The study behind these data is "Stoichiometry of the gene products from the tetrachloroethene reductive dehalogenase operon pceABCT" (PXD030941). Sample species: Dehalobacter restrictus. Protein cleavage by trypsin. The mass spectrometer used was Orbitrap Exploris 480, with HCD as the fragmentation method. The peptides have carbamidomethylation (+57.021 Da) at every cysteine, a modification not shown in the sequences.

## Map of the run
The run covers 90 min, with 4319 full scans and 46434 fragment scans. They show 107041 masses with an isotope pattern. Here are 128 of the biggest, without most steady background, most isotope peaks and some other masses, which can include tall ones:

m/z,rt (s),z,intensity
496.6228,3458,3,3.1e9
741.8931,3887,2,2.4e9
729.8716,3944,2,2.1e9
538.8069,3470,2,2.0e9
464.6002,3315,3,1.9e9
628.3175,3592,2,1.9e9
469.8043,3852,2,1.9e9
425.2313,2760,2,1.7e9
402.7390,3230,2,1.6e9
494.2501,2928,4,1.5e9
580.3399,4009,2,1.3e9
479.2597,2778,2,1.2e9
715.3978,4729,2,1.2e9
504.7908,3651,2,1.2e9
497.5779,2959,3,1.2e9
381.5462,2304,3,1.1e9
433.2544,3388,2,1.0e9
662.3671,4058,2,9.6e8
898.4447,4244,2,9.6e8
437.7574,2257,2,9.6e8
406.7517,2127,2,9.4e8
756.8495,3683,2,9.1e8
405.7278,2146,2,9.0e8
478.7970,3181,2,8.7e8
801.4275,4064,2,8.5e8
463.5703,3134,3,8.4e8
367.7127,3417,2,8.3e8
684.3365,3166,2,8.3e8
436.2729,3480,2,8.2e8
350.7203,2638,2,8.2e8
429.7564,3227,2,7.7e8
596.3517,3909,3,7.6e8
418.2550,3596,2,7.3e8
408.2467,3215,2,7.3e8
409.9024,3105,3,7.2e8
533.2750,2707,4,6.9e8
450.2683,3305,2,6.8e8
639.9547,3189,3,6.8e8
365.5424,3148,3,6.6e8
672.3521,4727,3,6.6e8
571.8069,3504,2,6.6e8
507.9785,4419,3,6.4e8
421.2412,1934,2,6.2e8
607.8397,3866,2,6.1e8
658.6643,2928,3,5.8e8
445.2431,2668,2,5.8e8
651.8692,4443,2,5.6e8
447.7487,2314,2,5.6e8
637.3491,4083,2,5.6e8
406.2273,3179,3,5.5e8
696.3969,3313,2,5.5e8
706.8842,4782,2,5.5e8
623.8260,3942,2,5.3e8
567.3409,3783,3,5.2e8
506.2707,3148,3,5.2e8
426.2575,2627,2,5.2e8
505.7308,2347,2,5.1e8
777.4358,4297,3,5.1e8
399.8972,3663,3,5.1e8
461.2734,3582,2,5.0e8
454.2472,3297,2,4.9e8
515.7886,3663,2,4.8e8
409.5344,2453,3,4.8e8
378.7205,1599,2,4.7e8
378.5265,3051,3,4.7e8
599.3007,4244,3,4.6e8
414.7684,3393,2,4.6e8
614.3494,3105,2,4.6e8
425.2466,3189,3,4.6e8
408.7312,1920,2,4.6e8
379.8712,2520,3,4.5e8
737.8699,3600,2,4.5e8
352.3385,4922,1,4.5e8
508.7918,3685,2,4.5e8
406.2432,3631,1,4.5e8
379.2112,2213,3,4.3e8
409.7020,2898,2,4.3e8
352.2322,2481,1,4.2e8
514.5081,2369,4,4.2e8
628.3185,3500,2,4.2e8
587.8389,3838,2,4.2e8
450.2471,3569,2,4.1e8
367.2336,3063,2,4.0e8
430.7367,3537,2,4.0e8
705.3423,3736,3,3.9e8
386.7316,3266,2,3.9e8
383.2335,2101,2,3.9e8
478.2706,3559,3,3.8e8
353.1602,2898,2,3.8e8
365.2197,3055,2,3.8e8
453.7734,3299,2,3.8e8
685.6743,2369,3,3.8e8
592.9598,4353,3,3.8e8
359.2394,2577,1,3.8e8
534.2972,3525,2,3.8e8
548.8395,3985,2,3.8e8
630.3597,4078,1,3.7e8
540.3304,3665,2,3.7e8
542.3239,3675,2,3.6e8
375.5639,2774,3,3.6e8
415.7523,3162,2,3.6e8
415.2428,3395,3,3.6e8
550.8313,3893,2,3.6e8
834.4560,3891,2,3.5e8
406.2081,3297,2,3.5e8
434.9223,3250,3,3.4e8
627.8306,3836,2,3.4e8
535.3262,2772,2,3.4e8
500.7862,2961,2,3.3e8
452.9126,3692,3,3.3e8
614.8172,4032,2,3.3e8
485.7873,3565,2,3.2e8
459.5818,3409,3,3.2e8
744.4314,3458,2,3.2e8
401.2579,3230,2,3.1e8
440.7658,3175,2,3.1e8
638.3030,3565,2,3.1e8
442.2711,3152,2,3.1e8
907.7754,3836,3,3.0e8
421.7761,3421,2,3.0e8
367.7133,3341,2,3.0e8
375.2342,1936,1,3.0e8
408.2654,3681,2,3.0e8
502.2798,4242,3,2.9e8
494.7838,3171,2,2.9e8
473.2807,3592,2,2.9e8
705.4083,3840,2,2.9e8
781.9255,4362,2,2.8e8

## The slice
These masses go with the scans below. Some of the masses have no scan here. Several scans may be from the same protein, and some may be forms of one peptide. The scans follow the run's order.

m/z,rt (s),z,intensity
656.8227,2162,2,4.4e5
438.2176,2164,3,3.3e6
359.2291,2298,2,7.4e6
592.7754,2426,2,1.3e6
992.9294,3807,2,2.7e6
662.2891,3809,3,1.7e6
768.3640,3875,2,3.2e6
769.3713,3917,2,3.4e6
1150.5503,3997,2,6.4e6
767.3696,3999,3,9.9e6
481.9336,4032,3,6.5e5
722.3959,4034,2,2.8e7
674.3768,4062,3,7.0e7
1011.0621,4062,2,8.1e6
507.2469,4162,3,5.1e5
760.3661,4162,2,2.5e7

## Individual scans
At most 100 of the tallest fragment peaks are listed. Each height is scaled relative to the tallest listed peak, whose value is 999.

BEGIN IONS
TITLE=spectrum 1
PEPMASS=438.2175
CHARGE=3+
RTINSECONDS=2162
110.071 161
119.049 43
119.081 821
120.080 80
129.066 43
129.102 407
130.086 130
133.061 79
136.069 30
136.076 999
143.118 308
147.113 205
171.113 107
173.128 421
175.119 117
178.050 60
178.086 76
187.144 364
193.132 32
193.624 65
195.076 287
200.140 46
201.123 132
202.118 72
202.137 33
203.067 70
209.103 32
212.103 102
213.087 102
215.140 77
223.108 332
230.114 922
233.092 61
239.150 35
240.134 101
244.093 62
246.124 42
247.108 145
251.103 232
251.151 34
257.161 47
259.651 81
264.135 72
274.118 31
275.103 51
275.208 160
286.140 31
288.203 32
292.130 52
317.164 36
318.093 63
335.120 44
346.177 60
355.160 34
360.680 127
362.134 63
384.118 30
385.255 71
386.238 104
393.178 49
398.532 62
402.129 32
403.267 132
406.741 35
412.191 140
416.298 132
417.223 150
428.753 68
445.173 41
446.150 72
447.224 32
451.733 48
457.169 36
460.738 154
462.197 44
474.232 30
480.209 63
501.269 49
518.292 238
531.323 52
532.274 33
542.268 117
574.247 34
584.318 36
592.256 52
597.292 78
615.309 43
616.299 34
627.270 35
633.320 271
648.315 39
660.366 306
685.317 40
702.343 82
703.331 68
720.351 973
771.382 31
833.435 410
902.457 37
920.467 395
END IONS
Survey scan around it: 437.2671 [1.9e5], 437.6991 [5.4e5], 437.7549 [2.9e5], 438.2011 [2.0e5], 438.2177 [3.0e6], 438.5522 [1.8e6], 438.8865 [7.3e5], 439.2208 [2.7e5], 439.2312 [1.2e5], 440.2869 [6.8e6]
Proposed sequence: TQYSLSDDQKK
Confidence in the match: 0.99
Fragment ions: 129.10 (y1-H2O), 130.09 (y1-NH3), 136.08 (immonium Y), 147.11 (y1), 173.13 (internal SL-CO), 193.62 (y3-NH3++), 201.12 (internal SL), 202.12 (a2), 202.14 (y3++), 203.07 (internal SD), 212.10 (b2-H2O), 213.09 (b2-NH3), 223.11 (internal YS-CO), 230.11 (b2), 233.09 (internal YS-H2O), 244.09 (internal DQ), 251.10 (internal YS), 257.16 (internal QK), 259.65 (y4++), 264.14 (internal QY-CO), 275.21 (y2), 292.13 (internal QY), 317.16 (y5++), 318.09 (internal SDD), 360.68 (y6++), 385.26 (y3-H2O), 386.24 (y3-NH3), 393.18 (b3), 403.27 (y3), 417.22 (y7++), 446.15 (internal SDDQ), 451.73 (y8-H2O++), 460.74 (y8++), 462.20 (b4-H2O), 480.21 (b4), 501.27 (y4-NH3), 518.29 (y4), 542.27 (y9++), 597.29 (y10-H2O++), 615.31 (y5-H2O), 616.30 (y5-NH3), 633.32 (y5), 702.34 (y6-H2O), 703.33 (y6-NH3), 720.35 (y6), 833.44 (y7), 902.46 (y8-H2O), 920.47 (y8)

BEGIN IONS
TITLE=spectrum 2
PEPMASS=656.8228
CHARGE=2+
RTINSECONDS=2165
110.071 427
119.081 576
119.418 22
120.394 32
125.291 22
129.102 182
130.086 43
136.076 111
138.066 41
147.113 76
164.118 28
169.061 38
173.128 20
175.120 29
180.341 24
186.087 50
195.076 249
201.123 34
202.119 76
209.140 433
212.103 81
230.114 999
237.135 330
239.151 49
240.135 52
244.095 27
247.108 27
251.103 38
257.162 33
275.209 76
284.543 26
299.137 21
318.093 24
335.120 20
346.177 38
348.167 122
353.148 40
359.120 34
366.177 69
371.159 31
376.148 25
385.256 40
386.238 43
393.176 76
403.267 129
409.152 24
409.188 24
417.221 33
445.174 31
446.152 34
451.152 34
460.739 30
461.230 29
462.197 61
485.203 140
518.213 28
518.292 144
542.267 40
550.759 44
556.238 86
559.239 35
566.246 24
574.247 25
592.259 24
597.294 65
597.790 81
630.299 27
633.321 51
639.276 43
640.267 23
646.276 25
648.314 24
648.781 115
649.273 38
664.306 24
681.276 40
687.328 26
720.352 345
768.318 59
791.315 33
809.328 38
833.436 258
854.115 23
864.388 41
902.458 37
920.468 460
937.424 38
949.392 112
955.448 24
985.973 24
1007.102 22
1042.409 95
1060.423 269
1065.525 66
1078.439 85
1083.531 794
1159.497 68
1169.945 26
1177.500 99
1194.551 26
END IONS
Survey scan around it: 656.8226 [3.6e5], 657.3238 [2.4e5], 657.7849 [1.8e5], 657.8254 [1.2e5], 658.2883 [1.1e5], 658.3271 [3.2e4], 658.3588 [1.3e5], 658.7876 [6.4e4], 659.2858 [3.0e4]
The same neutral mass as scan 1, at another charge and at about the same time. Shared peaks include that scan's y4, y5, y6, y7, y7++, y8, y8++ and y9++.
Proposed sequence: TQYSLSDDQKK
Confidence in the match: 0.99
Fragment ions: 129.10 (y1-H2O), 130.09 (y1-NH3), 136.08 (immonium Y), 147.11 (y1), 173.13 (internal SL-CO), 201.12 (internal SL), 202.12 (a2), 212.10 (b2-H2O), 230.11 (b2), 244.10 (internal DQ), 251.10 (internal YS), 257.16 (internal QK), 275.21 (y2), 318.09 (internal SDD), 359.12 (internal DDQ), 376.15 (b3-NH3), 385.26 (y3-H2O), 386.24 (y3-NH3), 393.18 (b3), 403.27 (y3), 417.22 (y7++), 446.15 (internal SDDQ), 460.74 (y8++), 462.20 (b4-H2O), 518.29 (y4), 542.27 (y9++), 597.29 (y10-H2O++), 597.79 (y10-NH3++), 633.32 (y5), 648.31 (parent-NH3++), 720.35 (y6), 833.44 (y7), 902.46 (y8-H2O), 920.47 (y8), 1065.53 (y9-H2O), 1083.53 (y9)

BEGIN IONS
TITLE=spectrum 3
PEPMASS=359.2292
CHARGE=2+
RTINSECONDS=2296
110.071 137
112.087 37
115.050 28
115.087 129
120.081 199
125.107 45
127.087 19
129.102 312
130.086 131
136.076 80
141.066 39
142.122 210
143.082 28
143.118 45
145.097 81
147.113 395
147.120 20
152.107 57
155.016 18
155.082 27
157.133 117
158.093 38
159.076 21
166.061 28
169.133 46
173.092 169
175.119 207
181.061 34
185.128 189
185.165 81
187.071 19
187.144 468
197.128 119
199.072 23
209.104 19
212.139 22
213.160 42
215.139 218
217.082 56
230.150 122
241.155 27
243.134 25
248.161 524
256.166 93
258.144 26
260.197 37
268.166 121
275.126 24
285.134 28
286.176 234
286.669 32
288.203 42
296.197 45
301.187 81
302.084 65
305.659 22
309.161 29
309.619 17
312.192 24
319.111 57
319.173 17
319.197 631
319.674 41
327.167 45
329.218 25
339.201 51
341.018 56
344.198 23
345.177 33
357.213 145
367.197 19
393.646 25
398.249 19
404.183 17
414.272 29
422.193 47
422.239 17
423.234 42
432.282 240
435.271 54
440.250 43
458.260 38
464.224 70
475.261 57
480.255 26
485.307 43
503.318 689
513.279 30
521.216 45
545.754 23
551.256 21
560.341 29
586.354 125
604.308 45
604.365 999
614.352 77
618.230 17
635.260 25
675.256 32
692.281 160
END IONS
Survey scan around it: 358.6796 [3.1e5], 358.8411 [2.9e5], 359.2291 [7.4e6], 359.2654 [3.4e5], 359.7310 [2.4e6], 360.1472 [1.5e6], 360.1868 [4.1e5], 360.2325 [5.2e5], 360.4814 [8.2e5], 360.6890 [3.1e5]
Proposed sequence: ITAIATK
Confidence in the match: 0.99
Fragment ions: 129.10 (y1-H2O), 130.09 (y1-NH3), 145.10 (internal TA-CO), 147.11 (y1), 155.08 (internal TA-H2O), 157.13 (internal AI-CO), 173.09 (internal TA), 185.13 (internal AI), 187.14 (a2), 197.13 (b2-H2O), 215.14 (b2), 230.15 (y2-H2O), 248.16 (y2), 256.17 (internal AIA), 268.17 (b3-H2O), 286.18 (b3), 301.19 (y3-H2O), 319.20 (y3), 357.21 (internal TAIA), 414.27 (y4-H2O), 432.28 (y4), 485.31 (y5-H2O), 503.32 (y5), 586.35 (y6-H2O), 604.37 (y6)

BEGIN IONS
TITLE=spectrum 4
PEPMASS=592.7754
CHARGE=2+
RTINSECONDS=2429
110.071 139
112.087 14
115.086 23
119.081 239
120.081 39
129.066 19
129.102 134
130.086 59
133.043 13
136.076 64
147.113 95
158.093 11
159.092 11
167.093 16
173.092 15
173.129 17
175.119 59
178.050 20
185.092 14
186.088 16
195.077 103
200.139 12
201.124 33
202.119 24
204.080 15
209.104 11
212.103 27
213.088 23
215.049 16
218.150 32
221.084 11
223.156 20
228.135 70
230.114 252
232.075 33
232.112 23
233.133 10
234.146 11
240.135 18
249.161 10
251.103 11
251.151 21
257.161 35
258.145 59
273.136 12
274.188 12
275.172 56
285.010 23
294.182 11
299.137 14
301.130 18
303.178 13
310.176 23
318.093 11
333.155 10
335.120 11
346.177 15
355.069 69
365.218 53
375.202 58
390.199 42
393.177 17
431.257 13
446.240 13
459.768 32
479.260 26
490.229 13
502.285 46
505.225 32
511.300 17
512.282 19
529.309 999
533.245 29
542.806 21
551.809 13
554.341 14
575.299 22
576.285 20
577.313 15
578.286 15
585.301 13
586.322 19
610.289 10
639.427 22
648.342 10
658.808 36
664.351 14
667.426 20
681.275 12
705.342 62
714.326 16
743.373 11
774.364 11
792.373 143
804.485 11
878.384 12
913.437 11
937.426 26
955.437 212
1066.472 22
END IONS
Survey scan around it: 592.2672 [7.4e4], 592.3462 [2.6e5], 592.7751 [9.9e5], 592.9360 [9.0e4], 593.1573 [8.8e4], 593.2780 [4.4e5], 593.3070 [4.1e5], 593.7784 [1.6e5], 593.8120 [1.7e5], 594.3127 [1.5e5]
Relative to scan 1, the neutral mass is about 128.09 Da lighter. The peaks in common include scan 1's b2, b3 and y1. Moved by the same mass: that scan's y3 to 275.17 (y2 here), y4 to 390.20 (y3 here), y5 to 505.23 (y4 here), y7 to 705.34 (y6 here), y8 to 792.37 (y7 here).
Proposed sequence: TQYSLSDDQK
Confidence in the match: 0.99
Fragment ions: 129.10 (y1-H2O), 130.09 (y1-NH3), 136.08 (immonium Y), 147.11 (y1), 202.12 (a2), 212.10 (b2-H2O), 213.09 (b2-NH3), 230.11 (b2), 257.16 (y2-H2O), 258.15 (y2-NH3), 275.17 (y2), 318.09 (internal SDD), 390.20 (y3), 393.18 (b3), 505.23 (y4), 533.25 (y9-H2O++), 705.34 (y6), 774.36 (y7-H2O), 792.37 (y7), 937.43 (y8-H2O), 955.44 (y8), 1066.47 (y9-NH3)

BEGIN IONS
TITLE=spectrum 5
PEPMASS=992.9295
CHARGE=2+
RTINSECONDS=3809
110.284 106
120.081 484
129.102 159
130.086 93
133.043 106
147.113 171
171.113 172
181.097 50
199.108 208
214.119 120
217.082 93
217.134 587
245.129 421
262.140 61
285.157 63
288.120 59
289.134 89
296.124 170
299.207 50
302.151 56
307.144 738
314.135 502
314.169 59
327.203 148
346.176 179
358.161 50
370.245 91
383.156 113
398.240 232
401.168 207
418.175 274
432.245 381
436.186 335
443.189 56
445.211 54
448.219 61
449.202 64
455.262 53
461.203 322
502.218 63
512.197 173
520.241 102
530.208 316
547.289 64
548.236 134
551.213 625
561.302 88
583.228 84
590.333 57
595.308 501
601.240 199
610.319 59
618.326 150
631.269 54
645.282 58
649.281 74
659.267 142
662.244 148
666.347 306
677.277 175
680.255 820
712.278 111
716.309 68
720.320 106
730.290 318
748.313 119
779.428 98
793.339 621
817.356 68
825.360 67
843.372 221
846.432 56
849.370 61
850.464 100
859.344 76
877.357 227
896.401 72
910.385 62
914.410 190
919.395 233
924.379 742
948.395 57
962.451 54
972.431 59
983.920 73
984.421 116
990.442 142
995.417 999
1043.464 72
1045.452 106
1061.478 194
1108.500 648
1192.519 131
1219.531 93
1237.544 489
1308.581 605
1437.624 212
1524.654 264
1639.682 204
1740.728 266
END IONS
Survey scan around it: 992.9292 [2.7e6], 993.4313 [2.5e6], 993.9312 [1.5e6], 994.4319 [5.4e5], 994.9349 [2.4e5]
Proposed sequence: FPTDSEAELAMIEDECK
Confidence in the match: 0.99
Fragment ions: 120.08 (immonium F), 129.10 (y1-H2O), 130.09 (y1-NH3), 133.04 (immonium C(cam)), 147.11 (y1), 171.11 (internal PT-CO), 181.10 (internal PT-H2O), 199.11 (internal PT), 217.08 (internal TD), 217.13 (a2), 245.13 (b2), 288.12 (internal SEA), 289.13 (y2-H2O), 296.12 (internal PTD-H2O), 307.14 (y2), 314.14 (internal PTD), 314.17 (internal AEL), 346.18 (b3), 358.16 (internal IED), 401.17 (internal PTDS), 418.18 (y3-H2O), 436.19 (y3), 443.19 (b4-H2O), 445.21 (internal ELAM), 461.20 (b4), 520.24 (a5), 530.21 (internal PTDSE), 548.24 (b5), 551.21 (y4), 649.28 (a6), 659.27 (b6-H2O), 662.24 (y5-H2O), 677.28 (b6), 680.26 (y5), 720.32 (a7), 748.31 (b7), 793.34 (y6), 859.34 (b8-H2O), 877.36 (b8), 910.39 (y16-H2O++), 919.40 (y16++), 924.38 (y7), 962.45 (a9), 972.43 (b9-H2O), 983.92 (parent-H2O++), 984.42 (parent-NH3++), 990.44 (b9), 995.42 (y8), 1043.46 (b10-H2O), 1061.48 (b10), 1108.50 (y9), 1192.52 (b11), 1219.53 (y10-H2O), 1237.54 (y10), 1308.58 (y11), 1437.62 (y12), 1524.65 (y13), 1639.68 (y14), 1740.73 (y15)

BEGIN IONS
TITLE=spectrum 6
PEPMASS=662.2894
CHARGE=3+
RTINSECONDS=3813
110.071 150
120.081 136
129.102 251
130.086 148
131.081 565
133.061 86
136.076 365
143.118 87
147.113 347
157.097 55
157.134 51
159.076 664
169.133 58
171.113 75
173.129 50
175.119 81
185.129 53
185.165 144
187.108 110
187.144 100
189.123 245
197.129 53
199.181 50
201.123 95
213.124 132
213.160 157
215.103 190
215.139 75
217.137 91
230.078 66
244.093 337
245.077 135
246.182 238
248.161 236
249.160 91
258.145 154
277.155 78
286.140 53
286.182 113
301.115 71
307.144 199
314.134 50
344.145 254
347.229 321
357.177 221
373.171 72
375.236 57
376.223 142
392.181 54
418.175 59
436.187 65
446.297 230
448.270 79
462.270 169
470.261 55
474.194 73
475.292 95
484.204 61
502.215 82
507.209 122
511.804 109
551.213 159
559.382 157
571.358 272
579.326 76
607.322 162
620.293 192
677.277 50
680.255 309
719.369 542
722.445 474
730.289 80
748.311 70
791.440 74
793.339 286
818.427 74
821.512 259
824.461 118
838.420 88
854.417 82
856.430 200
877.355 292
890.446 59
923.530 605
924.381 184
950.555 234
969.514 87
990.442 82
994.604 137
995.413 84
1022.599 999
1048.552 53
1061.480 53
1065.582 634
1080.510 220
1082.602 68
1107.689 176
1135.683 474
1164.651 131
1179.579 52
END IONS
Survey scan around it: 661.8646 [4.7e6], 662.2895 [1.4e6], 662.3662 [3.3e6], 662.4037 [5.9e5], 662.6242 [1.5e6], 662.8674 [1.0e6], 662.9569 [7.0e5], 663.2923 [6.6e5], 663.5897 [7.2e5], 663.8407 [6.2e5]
The same neutral mass as scan 5, at another charge and at about the same time. Recurring here: that scan's y1, y2, y3, y4, y5, y6, y7 and y8.
Proposed sequence: FPTDSEAELAMIEDECK
Confidence in the match: 0.99
Fragment ions: 120.08 (immonium F), 129.10 (y1-H2O), 130.09 (y1-NH3), 147.11 (y1), 307.14 (y2), 418.18 (y3-H2O), 436.19 (y3), 551.21 (y4), 677.28 (b6), 680.26 (y5), 748.31 (b7), 793.34 (y6), 877.36 (b8), 924.38 (y7), 990.44 (b9), 995.41 (y8), 1061.48 (b10)
Probably mixed in: SAVDEVYLVVTK/2 at m/z 661.86, with 159.08 (b2), 248.16 (y2), 258.15 (b3), 347.23 (y3), 373.17 (b4), 446.30 (y4), 502.22 (b5), 559.38 (y5), 722.45 (y6), 821.51 (y7), 950.56 (y8), 1065.58 (y9), 1164.65 (y10)

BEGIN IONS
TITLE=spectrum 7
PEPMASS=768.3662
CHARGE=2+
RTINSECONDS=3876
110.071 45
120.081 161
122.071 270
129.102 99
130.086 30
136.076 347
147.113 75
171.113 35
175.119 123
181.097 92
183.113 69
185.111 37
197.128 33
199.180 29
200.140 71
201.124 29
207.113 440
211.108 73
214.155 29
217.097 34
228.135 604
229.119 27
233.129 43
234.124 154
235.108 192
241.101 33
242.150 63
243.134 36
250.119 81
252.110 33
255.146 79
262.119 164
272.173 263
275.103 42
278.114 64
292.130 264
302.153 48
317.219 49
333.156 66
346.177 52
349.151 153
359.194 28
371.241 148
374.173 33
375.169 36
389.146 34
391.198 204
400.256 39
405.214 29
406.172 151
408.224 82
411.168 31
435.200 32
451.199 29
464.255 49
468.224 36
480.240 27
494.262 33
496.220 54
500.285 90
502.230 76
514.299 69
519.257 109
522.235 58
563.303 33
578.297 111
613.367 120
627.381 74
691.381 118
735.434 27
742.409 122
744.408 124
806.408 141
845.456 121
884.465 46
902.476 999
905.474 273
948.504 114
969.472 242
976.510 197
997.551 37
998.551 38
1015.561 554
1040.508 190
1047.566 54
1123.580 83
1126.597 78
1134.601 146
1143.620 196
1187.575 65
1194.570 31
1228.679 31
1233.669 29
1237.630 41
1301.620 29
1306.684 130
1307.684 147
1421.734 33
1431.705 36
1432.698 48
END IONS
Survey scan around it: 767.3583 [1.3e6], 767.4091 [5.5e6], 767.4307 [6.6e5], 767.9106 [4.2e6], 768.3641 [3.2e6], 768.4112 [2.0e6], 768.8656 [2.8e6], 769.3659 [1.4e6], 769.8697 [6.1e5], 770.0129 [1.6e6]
Proposed sequence: SFNFAYDINM[Oxidation]GLK
Confidence in the match: 0.99
Fragment ions: 120.08 (immonium F), 129.10 (y1-H2O), 130.09 (y1-NH3), 136.08 (immonium Y), 147.11 (y1), 207.11 (a2), 217.10 (b2-H2O), 235.11 (b2), 317.22 (y3), 333.16 (internal NFA), 349.15 (b3), 375.17 (internal INM[Oxidation]), 400.26 (y4-CH4SO), 464.26 (y4), 468.22 (a4), 496.22 (b4), 514.30 (y5-CH4SO), 578.30 (y5), 627.38 (y6-CH4SO), 691.38 (y6), 742.41 (y7-CH4SO), 806.41 (y7), 905.47 (y8-CH4SO), 969.47 (y8), 976.51 (y9-CH4SO), 1040.51 (y9), 1123.58 (y10-CH4SO), 1187.58 (y10), 1301.62 (y11)
Probably mixed in: INYQIGTMIEVPR/2 at m/z 767.41, with 175.12 (y1), 228.14 (b2), 272.17 (y2), 371.24 (y3), 391.20 (b3), 500.29 (y4), 519.26 (b4), 613.37 (y5), 744.41 (y6), 845.46 (y7), 902.48 (y8), 1015.56 (y9), 1143.62 (y10), 1306.68 (y11)

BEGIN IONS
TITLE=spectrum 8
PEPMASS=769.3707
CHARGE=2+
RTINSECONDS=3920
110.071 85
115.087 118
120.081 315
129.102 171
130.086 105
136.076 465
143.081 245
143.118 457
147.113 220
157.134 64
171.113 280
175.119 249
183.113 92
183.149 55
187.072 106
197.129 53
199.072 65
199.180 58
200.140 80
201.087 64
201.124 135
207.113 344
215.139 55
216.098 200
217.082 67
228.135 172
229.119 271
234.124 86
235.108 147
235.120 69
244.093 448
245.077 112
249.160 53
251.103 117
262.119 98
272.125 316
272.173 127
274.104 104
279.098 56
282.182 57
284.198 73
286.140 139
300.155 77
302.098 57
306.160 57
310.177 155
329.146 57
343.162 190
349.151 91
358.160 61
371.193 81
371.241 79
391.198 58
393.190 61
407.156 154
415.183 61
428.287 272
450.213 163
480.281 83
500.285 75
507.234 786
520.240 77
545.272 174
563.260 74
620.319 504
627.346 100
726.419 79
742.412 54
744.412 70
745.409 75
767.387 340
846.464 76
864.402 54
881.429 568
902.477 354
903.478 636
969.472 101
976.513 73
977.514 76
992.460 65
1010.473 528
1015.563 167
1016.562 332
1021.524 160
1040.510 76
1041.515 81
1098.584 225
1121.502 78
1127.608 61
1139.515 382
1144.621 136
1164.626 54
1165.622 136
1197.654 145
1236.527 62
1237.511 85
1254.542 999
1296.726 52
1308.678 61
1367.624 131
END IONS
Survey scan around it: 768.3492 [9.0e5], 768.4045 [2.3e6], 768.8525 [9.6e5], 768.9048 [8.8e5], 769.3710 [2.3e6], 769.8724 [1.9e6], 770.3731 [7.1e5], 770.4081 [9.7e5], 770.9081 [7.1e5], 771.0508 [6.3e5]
Proposed sequence: SFNFAYDINM[Oxidation]GLK via the M+2 peak
Confidence in the match: 0.35
Fragment ions: 120.08 (immonium F), 129.10 (y1-H2O), 130.09 (y1-NH3), 136.08 (immonium Y), 147.11 (y1), 207.11 (a2), 235.11 (b2), 349.15 (b3), 742.41 (y7-CH4SO), 969.47 (y8), 976.51 (y9-CH4SO), 977.51 (y9-CH4SO isotope), 1040.51 (y9), 1041.52 (y9 isotope)

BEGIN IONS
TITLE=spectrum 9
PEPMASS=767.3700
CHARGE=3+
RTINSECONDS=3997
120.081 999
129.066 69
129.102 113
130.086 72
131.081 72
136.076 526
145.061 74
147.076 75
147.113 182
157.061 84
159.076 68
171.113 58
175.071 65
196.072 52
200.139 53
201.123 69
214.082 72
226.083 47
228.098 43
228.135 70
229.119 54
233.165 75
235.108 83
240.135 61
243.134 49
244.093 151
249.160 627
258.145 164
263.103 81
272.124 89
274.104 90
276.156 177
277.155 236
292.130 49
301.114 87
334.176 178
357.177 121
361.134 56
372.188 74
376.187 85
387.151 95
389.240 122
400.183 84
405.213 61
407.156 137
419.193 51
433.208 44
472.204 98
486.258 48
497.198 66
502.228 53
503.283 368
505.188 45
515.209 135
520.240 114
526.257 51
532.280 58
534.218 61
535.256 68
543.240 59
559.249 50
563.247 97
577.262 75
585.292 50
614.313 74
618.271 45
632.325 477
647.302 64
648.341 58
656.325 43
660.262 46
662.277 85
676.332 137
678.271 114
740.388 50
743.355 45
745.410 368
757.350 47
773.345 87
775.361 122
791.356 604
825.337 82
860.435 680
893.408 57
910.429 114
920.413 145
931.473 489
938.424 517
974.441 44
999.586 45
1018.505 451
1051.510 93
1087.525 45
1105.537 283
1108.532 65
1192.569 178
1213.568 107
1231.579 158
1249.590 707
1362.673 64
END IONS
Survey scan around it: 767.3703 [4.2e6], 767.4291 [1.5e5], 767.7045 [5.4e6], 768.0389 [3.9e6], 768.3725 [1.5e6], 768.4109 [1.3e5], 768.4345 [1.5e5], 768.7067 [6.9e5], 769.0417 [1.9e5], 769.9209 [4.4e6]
Proposed sequence: IYGADGVDFIGSSSADIENIEK
Confidence in the match: 0.99
Fragment ions: 120.08 (immonium F), 129.07 (internal GA), 129.10 (y1-H2O), 130.09 (y1-NH3), 131.08 (internal SA-CO), 136.08 (immonium Y), 145.06 (internal GS), 147.08 (internal SS-CO), 147.11 (y1), 157.06 (internal SS-H2O), 159.08 (internal SA), 171.11 (internal IG), 175.07 (internal SS), 200.14 (internal NI-CO), 201.12 (internal DI-CO), 226.08 (internal EN-H2O), 228.14 (internal NI), 229.12 (internal DI), 235.11 (internal DF-CO), 243.13 (internal IE), 244.09 (internal EN), 249.16 (a2), 258.15 (y2-H2O), 263.10 (internal DF), 272.12 (internal DGV), 274.10 (internal SAD), 276.16 (y2), 277.16 (b2), 292.13 (internal YGA), 301.11 (internal GADG), 334.18 (b3), 357.18 (internal IEN), 361.13 (internal SSAD), 376.19 (internal DFI), 387.15 (internal DGVD), 389.24 (y3), 405.21 (b4), 407.16 (internal YGAD), 419.19 (internal GVDF), 433.21 (internal DFIG), 472.20 (internal DIEN), 486.26 (y4-NH3), 502.23 (b5-H2O), 503.28 (y4), 520.24 (b5), 559.25 (b6-H2O), 577.26 (b6), 614.31 (y5-H2O), 632.33 (y5), 676.33 (b7), 745.41 (y6), 773.35 (b8-H2O), 791.36 (b8), 860.44 (y7), 910.43 (a9), 920.41 (b9-H2O), 931.47 (y8), 938.42 (b9), 1018.51 (y9), 1051.51 (b10), 1087.53 (y10-H2O), 1105.54 (y10), 1108.53 (b11), 1192.57 (y11), 1231.58 (y12-H2O), 1249.59 (y12), 1362.67 (y13)

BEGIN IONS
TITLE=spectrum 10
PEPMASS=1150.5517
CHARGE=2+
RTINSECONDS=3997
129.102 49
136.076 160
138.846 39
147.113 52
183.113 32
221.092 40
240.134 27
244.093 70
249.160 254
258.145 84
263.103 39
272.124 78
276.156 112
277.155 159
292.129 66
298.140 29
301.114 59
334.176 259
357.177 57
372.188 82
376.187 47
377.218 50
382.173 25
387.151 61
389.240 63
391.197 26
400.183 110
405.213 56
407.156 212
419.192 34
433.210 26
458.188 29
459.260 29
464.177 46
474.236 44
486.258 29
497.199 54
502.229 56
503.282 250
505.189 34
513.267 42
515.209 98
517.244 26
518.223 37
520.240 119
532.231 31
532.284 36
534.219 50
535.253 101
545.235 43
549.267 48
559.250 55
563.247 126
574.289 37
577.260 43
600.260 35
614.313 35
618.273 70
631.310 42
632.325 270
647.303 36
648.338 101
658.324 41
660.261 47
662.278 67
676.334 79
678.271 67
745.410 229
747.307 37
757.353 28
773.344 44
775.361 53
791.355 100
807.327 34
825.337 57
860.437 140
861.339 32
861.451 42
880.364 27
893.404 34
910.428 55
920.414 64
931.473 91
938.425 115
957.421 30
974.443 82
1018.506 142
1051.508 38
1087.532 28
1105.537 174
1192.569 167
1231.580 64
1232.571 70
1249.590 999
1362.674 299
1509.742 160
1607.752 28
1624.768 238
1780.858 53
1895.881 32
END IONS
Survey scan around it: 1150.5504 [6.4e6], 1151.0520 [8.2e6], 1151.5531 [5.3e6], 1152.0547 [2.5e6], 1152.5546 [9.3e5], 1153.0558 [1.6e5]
Same neutral mass as scan 9, in a different charge state and at about the same time. The peaks in common include that scan's y6, y7, y8, y9, y10, y11, y12 and y13.
Proposed sequence: IYGADGVDFIGSSSADIENIEK
Confidence in the match: 0.99
Fragment ions: 129.10 (y1-H2O), 136.08 (immonium Y), 147.11 (y1), 221.09 (internal YG), 244.09 (internal EN), 249.16 (a2), 258.15 (y2-H2O), 263.10 (internal DF), 272.12 (internal DGV), 276.16 (y2), 277.16 (b2), 292.13 (internal YGA), 301.11 (internal GADG), 334.18 (b3), 357.18 (internal IEN), 376.19 (internal DFI), 377.22 (a4), 387.15 (internal DGVD), 389.24 (y3), 405.21 (b4), 407.16 (internal YGAD), 419.19 (internal GVDF), 433.21 (internal DFIG), 486.26 (y4-NH3), 502.23 (b5-H2O), 503.28 (y4), 520.24 (b5), 549.27 (a6), 559.25 (b6-H2O), 577.26 (b6), 614.31 (y5-H2O), 632.33 (y5), 648.34 (a7), 658.32 (b7-H2O), 676.33 (b7), 745.41 (y6), 773.34 (b8-H2O), 791.36 (b8), 860.44 (y7), 910.43 (a9), 920.41 (b9-H2O), 931.47 (y8), 938.43 (b9), 1018.51 (y9), 1051.51 (b10), 1087.53 (y10-H2O), 1105.54 (y10), 1192.57 (y11), 1231.58 (y12-H2O), 1232.57 (y12-NH3), 1249.59 (y12), 1362.67 (y13), 1509.74 (y14), 1607.75 (y15-NH3), 1624.77 (y15), 1780.86 (y17), 1895.88 (y18)

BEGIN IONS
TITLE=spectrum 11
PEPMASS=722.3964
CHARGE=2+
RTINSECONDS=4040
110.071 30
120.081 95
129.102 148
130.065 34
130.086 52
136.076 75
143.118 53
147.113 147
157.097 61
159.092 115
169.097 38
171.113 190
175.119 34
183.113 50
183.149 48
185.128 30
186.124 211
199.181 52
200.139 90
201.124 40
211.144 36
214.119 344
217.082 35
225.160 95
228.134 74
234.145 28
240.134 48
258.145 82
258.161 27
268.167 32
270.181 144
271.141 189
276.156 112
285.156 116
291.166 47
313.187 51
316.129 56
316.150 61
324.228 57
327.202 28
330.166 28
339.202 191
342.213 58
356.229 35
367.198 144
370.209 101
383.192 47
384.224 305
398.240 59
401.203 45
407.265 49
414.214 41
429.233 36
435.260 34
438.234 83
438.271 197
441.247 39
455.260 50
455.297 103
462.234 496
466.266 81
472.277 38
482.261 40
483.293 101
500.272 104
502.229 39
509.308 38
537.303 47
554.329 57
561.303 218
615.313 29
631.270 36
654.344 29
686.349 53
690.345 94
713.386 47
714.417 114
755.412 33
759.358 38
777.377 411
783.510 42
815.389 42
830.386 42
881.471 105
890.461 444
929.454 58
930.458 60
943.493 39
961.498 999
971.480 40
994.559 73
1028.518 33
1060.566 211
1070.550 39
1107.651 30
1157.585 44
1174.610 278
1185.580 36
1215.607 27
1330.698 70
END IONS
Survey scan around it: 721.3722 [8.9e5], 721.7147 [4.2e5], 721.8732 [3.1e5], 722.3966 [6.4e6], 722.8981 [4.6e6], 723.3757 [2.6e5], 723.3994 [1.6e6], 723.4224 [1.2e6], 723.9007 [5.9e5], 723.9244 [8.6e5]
Proposed sequence: LGVNVALSEVWEK
Confidence in the match: 0.99
Fragment ions: 129.10 (y1-H2O), 130.09 (y1-NH3), 143.12 (a2), 147.11 (y1), 157.10 (internal GV), 159.09 (immonium W), 171.11 (b2), 183.11 (internal LS-H2O), 185.13 (internal AL), 186.12 (internal VN-CO), 201.12 (internal LS), 214.12 (internal VN), 217.08 (internal SE), 258.15 (y2-H2O), 270.18 (b3), 271.14 (internal GVN), 276.16 (y2), 285.16 (internal NVA), 313.19 (internal VNV), 316.13 (internal WE), 316.15 (internal SEV), 330.17 (internal LSE), 356.23 (a4), 367.20 (b4-NH3), 370.21 (internal GVNV), 384.22 (b4), 398.24 (internal NVAL), 401.20 (internal ALSE), 429.23 (internal LSEV), 455.30 (a5), 462.23 (y3), 466.27 (b5-NH3), 483.29 (b5), 502.23 (internal SEVW), 537.30 (b6-NH3), 554.33 (b6), 561.30 (y4), 690.35 (y5), 713.39 (parent-H2O++), 777.38 (y6), 890.46 (y7), 943.49 (y8-H2O), 961.50 (y8), 1060.57 (y9), 1157.59 (y10-NH3), 1174.61 (y10), 1330.70 (y12)

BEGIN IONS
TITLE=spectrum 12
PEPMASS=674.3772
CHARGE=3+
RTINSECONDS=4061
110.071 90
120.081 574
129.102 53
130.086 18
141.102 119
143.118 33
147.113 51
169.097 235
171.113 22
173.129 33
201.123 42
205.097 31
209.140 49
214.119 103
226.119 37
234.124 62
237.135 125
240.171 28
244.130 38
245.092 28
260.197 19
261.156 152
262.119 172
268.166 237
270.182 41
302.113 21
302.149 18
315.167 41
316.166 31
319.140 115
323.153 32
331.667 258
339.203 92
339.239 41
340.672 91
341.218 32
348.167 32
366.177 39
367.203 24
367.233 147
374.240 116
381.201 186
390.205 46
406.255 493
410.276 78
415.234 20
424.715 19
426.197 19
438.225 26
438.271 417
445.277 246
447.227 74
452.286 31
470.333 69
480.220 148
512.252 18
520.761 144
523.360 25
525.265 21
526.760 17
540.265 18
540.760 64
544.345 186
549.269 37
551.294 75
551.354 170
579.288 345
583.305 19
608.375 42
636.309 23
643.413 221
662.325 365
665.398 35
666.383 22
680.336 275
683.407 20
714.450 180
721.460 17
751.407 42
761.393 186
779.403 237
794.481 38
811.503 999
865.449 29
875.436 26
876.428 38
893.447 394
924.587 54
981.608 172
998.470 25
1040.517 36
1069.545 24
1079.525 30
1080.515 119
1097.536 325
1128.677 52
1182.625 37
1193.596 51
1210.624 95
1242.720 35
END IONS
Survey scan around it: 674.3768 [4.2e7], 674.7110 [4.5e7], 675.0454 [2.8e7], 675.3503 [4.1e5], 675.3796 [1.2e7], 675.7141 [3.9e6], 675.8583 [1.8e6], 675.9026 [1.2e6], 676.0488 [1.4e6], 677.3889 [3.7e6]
Proposed sequence: HVENVTVNFGLPAVVAINK
Confidence in the match: 0.99
Fragment ions: 110.07 (immonium H), 120.08 (immonium F), 129.10 (y1-H2O), 130.09 (y1-NH3), 141.10 (internal PA-CO), 143.12 (internal GL-CO), 147.11 (y1), 169.10 (internal PA), 171.11 (internal GL), 173.13 (internal VT-CO), 201.12 (internal VT), 205.10 (internal FG), 209.14 (a2), 214.12 (internal NV), 234.12 (internal NF-CO), 237.14 (b2), 244.13 (y2-NH3), 261.16 (y2), 262.12 (internal NF), 268.17 (internal GLP), 270.18 (internal AVV), 315.17 (internal NVT), 319.14 (internal NFG), 331.67 (b6-H2O++), 339.20 (internal GLPA), 340.67 (b6++), 341.22 (internal AVVA), 348.17 (b3-H2O), 366.18 (b3), 367.23 (internal PAVV), 374.24 (y3), 381.20 (b7-H2O++), 390.21 (b7++), 406.26 (y8++), 415.23 (internal FGLP), 438.23 (b8-H2O++), 438.27 (internal PAVVA), 445.28 (y4), 447.23 (b8++), 480.22 (b4), 512.25 (b9-NH3++), 520.76 (b9++), 540.27 (b10-H2O++), 540.76 (b10-NH3++), 544.35 (y5), 549.27 (b10++), 551.29 (a5), 551.35 (internal PAVVAI), 579.29 (b5), 643.41 (y6), 662.33 (b6-H2O), 680.34 (b6), 714.45 (y7), 751.41 (a7), 761.39 (b7-H2O), 779.40 (b7), 794.48 (y8-NH3), 811.50 (y8), 865.45 (a8), 875.44 (b8-H2O), 876.43 (b8-NH3), 893.45 (b8), 924.59 (y9), 981.61 (y10), 1040.52 (b9), 1069.55 (a10), 1079.53 (b10-H2O), 1080.52 (b10-NH3), 1097.54 (b10), 1128.68 (y11), 1182.63 (a11), 1193.60 (b11-NH3), 1210.62 (b11), 1242.72 (y12)

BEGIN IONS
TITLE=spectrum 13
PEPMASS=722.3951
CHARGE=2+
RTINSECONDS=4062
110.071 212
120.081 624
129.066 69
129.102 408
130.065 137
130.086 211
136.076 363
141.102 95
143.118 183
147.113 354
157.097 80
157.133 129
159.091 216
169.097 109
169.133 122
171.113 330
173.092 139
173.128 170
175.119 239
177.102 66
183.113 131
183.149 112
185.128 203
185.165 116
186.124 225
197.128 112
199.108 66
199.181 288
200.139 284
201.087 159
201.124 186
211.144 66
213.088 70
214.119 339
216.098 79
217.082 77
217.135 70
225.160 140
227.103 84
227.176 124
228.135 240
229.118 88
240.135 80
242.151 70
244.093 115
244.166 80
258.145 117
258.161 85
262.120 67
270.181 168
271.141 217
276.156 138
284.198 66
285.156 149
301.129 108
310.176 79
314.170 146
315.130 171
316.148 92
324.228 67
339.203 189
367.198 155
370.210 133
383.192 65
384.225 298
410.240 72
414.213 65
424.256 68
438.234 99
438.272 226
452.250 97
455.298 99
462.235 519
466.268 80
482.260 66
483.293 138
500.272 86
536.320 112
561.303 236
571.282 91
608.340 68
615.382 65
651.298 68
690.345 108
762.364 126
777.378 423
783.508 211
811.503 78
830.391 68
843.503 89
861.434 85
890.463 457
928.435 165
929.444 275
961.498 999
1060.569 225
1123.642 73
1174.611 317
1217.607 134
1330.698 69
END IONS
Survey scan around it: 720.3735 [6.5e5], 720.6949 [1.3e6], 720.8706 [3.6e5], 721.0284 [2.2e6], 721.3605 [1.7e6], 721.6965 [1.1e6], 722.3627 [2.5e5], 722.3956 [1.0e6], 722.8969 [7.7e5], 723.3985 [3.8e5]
The same precursor as scan 11 and at about the same time. Recurring here: scan 11's y4, y5, y6, y7, y8, y9, y10 and y12.
Proposed sequence: LGVNVALSEVWEK
Confidence in the match: 0.99
Fragment ions: 129.10 (y1-H2O), 130.09 (y1-NH3), 143.12 (a2), 147.11 (y1), 159.09 (immonium W), 171.11 (b2), 258.15 (y2-H2O), 270.18 (b3), 271.14 (internal GVN), 276.16 (y2), 284.20 (internal VAL), 285.16 (internal NVA), 316.15 (internal SEV), 367.20 (b4-NH3), 370.21 (internal GVNV), 384.23 (b4), 455.30 (a5), 462.24 (y3), 466.27 (b5-NH3), 483.29 (b5), 536.32 (b6-H2O), 561.30 (y4), 690.35 (y5), 777.38 (y6), 890.46 (y7), 961.50 (y8), 1060.57 (y9), 1174.61 (y10), 1330.70 (y12)

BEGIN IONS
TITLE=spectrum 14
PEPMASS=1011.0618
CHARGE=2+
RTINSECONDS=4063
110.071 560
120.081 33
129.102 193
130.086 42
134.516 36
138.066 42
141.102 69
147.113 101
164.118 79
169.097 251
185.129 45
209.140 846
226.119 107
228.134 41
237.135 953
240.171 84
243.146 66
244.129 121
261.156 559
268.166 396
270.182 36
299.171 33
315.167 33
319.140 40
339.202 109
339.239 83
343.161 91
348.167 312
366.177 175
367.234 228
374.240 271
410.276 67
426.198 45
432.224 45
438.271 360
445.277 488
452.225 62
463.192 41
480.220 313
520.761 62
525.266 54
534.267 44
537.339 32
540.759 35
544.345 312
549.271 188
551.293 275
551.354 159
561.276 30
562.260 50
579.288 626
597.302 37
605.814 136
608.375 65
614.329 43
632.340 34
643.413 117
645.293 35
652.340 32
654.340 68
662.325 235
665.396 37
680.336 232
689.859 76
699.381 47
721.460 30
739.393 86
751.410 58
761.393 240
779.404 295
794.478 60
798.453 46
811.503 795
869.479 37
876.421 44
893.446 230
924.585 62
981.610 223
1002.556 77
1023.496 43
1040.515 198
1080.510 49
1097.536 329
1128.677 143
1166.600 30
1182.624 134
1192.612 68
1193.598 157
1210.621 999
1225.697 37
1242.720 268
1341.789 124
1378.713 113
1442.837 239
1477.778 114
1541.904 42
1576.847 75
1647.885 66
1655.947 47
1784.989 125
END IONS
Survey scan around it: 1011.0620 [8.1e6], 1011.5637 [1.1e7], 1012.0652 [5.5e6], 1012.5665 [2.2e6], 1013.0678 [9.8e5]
Same neutral mass as scan 12, at another charge and at about the same time. Recurring here: that scan's y4, y5, y6, y8, y9, y10, y11 and y12.
Proposed sequence: HVENVTVNFGLPAVVAINK
Confidence in the match: 0.99
Fragment ions: 110.07 (immonium H), 120.08 (immonium F), 129.10 (y1-H2O), 130.09 (y1-NH3), 141.10 (internal PA-CO), 147.11 (y1), 169.10 (internal PA), 185.13 (internal AI), 209.14 (a2), 228.13 (internal IN), 237.14 (b2), 243.15 (y2-H2O), 244.13 (y2-NH3), 261.16 (y2), 268.17 (internal GLP), 270.18 (internal AVV), 299.17 (internal AIN), 315.17 (internal NVT), 319.14 (internal NFG), 339.20 (internal GLPA), 343.16 (internal VEN), 348.17 (b3-H2O), 366.18 (b3), 367.23 (internal PAVV), 374.24 (y3), 432.22 (internal NFGL), 438.27 (internal PAVVA), 445.28 (y4), 452.23 (a4), 463.19 (b4-NH3), 480.22 (b4), 520.76 (b9++), 540.76 (b10-NH3++), 544.35 (y5), 549.27 (b10++), 551.29 (a5), 551.35 (internal PAVVAI), 561.28 (b5-H2O), 562.26 (b5-NH3), 579.29 (b5), 597.30 (b11-NH3++), 605.81 (b11++), 643.41 (y6), 652.34 (a6), 654.34 (b12++), 662.33 (b6-H2O), 680.34 (b6), 689.86 (b13++), 739.39 (b14++), 751.41 (a7), 761.39 (b7-H2O), 779.40 (b7), 794.48 (y8-NH3), 811.50 (y8), 876.42 (b8-NH3), 893.45 (b8), 924.59 (y9), 981.61 (y10), 1002.56 (parent-NH3++), 1023.50 (b9-NH3), 1040.52 (b9), 1080.51 (b10-NH3), 1097.54 (b10), 1128.68 (y11), 1182.62 (a11), 1192.61 (b11-H2O), 1193.60 (b11-NH3), 1210.62 (b11), 1225.70 (y12-NH3), 1242.72 (y12), 1341.79 (y13), 1378.71 (b13), 1442.84 (y14), 1477.78 (b14), 1541.90 (y15), 1576.85 (b15), 1647.89 (b16), 1655.95 (y16), 1784.99 (y17)

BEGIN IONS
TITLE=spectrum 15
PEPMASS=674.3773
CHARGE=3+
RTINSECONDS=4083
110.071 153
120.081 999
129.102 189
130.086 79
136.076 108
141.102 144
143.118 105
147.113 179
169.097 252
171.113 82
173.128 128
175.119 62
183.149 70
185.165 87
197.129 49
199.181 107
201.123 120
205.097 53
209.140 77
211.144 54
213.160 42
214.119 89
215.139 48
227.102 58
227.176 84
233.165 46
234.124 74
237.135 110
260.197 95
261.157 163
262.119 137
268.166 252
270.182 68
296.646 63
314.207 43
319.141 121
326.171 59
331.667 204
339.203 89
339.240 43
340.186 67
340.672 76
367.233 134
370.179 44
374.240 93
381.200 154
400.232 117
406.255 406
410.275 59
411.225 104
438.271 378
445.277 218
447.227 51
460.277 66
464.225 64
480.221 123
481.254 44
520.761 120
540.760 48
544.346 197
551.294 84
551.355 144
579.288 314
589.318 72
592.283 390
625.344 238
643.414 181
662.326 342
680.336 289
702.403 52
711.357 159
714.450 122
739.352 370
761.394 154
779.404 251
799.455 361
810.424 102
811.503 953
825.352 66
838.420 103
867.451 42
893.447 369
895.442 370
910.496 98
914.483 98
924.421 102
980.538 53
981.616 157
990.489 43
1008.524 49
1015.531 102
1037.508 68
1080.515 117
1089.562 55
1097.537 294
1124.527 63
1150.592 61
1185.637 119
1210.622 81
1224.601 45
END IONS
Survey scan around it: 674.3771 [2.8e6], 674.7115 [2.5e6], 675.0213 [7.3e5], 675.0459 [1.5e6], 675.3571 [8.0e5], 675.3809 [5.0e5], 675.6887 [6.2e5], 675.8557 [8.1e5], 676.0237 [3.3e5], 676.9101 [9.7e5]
Same precursor as scan 12 and at about the same time. Shared peaks include scan 12's y3, y4, y5, y6, y7, y8, y8++ and y10.
Proposed sequence: HVENVTVNFGLPAVVAINK
Confidence in the match: 0.99
Fragment ions: 110.07 (immonium H), 120.08 (immonium F), 129.10 (y1-H2O), 130.09 (y1-NH3), 141.10 (internal PA-CO), 143.12 (internal GL-CO), 147.11 (y1), 169.10 (internal PA), 171.11 (internal GL), 173.13 (internal VT-CO), 183.15 (internal LP-CO), 201.12 (internal VT), 205.10 (internal FG), 209.14 (a2), 211.14 (internal LP), 214.12 (internal NV), 234.12 (internal NF-CO), 237.14 (b2), 261.16 (y2), 262.12 (internal NF), 268.17 (internal GLP), 270.18 (internal AVV), 319.14 (internal NFG), 331.67 (b6-H2O++), 339.20 (internal GLPA), 340.67 (b6++), 367.23 (internal PAVV), 374.24 (y3), 381.20 (b7-H2O++), 406.26 (y8++), 438.27 (internal PAVVA), 445.28 (y4), 447.23 (b8++), 480.22 (b4), 520.76 (b9++), 540.76 (b10-NH3++), 544.35 (y5), 551.29 (a5), 551.36 (internal PAVVAI), 579.29 (b5), 643.41 (y6), 662.33 (b6-H2O), 680.34 (b6), 714.45 (y7), 761.39 (b7-H2O), 779.40 (b7), 811.50 (y8), 893.45 (b8), 981.62 (y10), 1080.52 (b10-NH3), 1097.54 (b10), 1210.62 (b11)
Probably mixed in: RSGYQFVGLTDPLEAIEK/3 at m/z 675.02, with 460.28 (y4), 464.23 (b4), 589.32 (y5), 592.28 (b5), 702.40 (y6), 739.35 (b6), 799.46 (y7), 838.42 (b7), 895.44 (b8), 914.48 (y8), 1008.52 (b9), 1015.53 (y9), 1185.64 (y11), 1224.60 (b11)

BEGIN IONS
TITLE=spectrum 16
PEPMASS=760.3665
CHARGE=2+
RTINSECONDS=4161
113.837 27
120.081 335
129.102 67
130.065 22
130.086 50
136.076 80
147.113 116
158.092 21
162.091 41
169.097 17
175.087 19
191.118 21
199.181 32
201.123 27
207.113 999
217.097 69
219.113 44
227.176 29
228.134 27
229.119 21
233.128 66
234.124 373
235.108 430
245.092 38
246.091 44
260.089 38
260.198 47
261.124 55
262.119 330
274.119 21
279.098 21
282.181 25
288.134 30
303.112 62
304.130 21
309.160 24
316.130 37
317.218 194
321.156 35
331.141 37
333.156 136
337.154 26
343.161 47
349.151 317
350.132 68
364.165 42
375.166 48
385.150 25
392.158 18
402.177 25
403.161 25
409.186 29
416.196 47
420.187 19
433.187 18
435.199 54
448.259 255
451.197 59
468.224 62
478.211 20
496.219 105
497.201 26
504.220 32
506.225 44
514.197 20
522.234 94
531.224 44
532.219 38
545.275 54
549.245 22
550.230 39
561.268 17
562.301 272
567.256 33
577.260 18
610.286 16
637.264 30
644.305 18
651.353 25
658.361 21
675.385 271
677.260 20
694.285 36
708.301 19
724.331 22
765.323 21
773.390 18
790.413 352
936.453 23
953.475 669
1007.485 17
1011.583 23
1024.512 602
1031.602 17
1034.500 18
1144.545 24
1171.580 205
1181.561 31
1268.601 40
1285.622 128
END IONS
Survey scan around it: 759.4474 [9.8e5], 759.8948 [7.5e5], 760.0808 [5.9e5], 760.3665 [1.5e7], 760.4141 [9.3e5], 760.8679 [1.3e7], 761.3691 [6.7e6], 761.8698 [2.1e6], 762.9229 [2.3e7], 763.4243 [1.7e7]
Relative to scan 7, the neutral mass is about 16.00 Da lighter. The peaks in common include that scan's b2, b3, b4, y1 and y3. Moved by the same mass: that scan's y4 to 448.26, y5 to 562.30, y6 to 675.39, y7 to 790.41, y8 to 953.48.
Proposed sequence: SFNFAYDINMGLK
Confidence in the match: 0.99
Fragment ions: 120.08 (immonium F), 129.10 (y1-H2O), 130.09 (y1-NH3), 136.08 (immonium Y), 147.11 (y1), 191.12 (internal FA-CO), 201.12 (internal DI-CO), 207.11 (a2), 217.10 (b2-H2O), 219.11 (internal FA), 228.13 (internal IN), 229.12 (internal DI), 234.12 (internal FN-CO), 235.11 (b2), 246.09 (internal NM), 260.20 (y2), 262.12 (internal FN), 279.10 (internal YD), 303.11 (internal NMG), 317.22 (y3), 321.16 (a3), 331.14 (b3-H2O), 333.16 (internal NFA), 343.16 (internal DIN), 349.15 (b3), 350.13 (internal AYD), 409.19 (internal FNF), 416.20 (internal INMG), 448.26 (y4), 468.22 (a4), 478.21 (b4-H2O), 496.22 (b4), 497.20 (internal FAYD), 506.23 (internal YDIN), 545.28 (y5-NH3), 549.25 (b5-H2O), 550.23 (b5-NH3), 562.30 (y5), 567.26 (b5), 658.36 (y6-NH3), 675.39 (y6), 773.39 (y7-NH3), 790.41 (y7), 936.45 (y8-NH3), 953.48 (y8), 1007.49 (y9-NH3), 1024.51 (y9), 1171.58 (y10), 1268.60 (y11-NH3), 1285.62 (y11)

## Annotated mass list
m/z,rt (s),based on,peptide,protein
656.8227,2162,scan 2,TQYSLSDDQKK,fhs
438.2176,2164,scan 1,TQYSLSDDQKK,fhs
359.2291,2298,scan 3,ITAIATK,fhs
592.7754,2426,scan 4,TQYSLSDDQK,fhs
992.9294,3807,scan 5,FPTDSEAELAMIEDECK,fhs
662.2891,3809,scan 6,FPTDSEAELAMIEDECK,fhs
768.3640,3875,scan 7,SFNFAYDINM[Oxidation]GLK,fhs
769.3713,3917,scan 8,SFNFAYDINM[Oxidation]GLK via the M+2 peak (only a guess),"fhs, if the peptide is right"
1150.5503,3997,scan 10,IYGADGVDFIGSSSADIENIEK,fhs
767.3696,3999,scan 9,IYGADGVDFIGSSSADIENIEK,fhs
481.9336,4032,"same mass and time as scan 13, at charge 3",LGVNVALSEVWEK,fhs
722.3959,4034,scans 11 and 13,LGVNVALSEVWEK,fhs
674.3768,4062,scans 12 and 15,HVENVTVNFGLPAVVAINK,fhs
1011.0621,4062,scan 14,HVENVTVNFGLPAVVAINK,fhs
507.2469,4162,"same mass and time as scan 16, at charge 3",SFNFAYDINMGLK,fhs
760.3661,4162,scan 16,SFNFAYDINMGLK,fhs

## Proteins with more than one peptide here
- Scans 1, 2, 3, 4, 5, 6, 7, 9, 10, 11, 12, 13, 14, 15 and 16: 8 peptides of Formate--tetrahydrofolate ligase (fhs, A0A857DEV4). These scans cover residues 365-400, 402-414, 435-447, 450-478 and 491-501 of its 558 residues. Scan 8 may belong here too.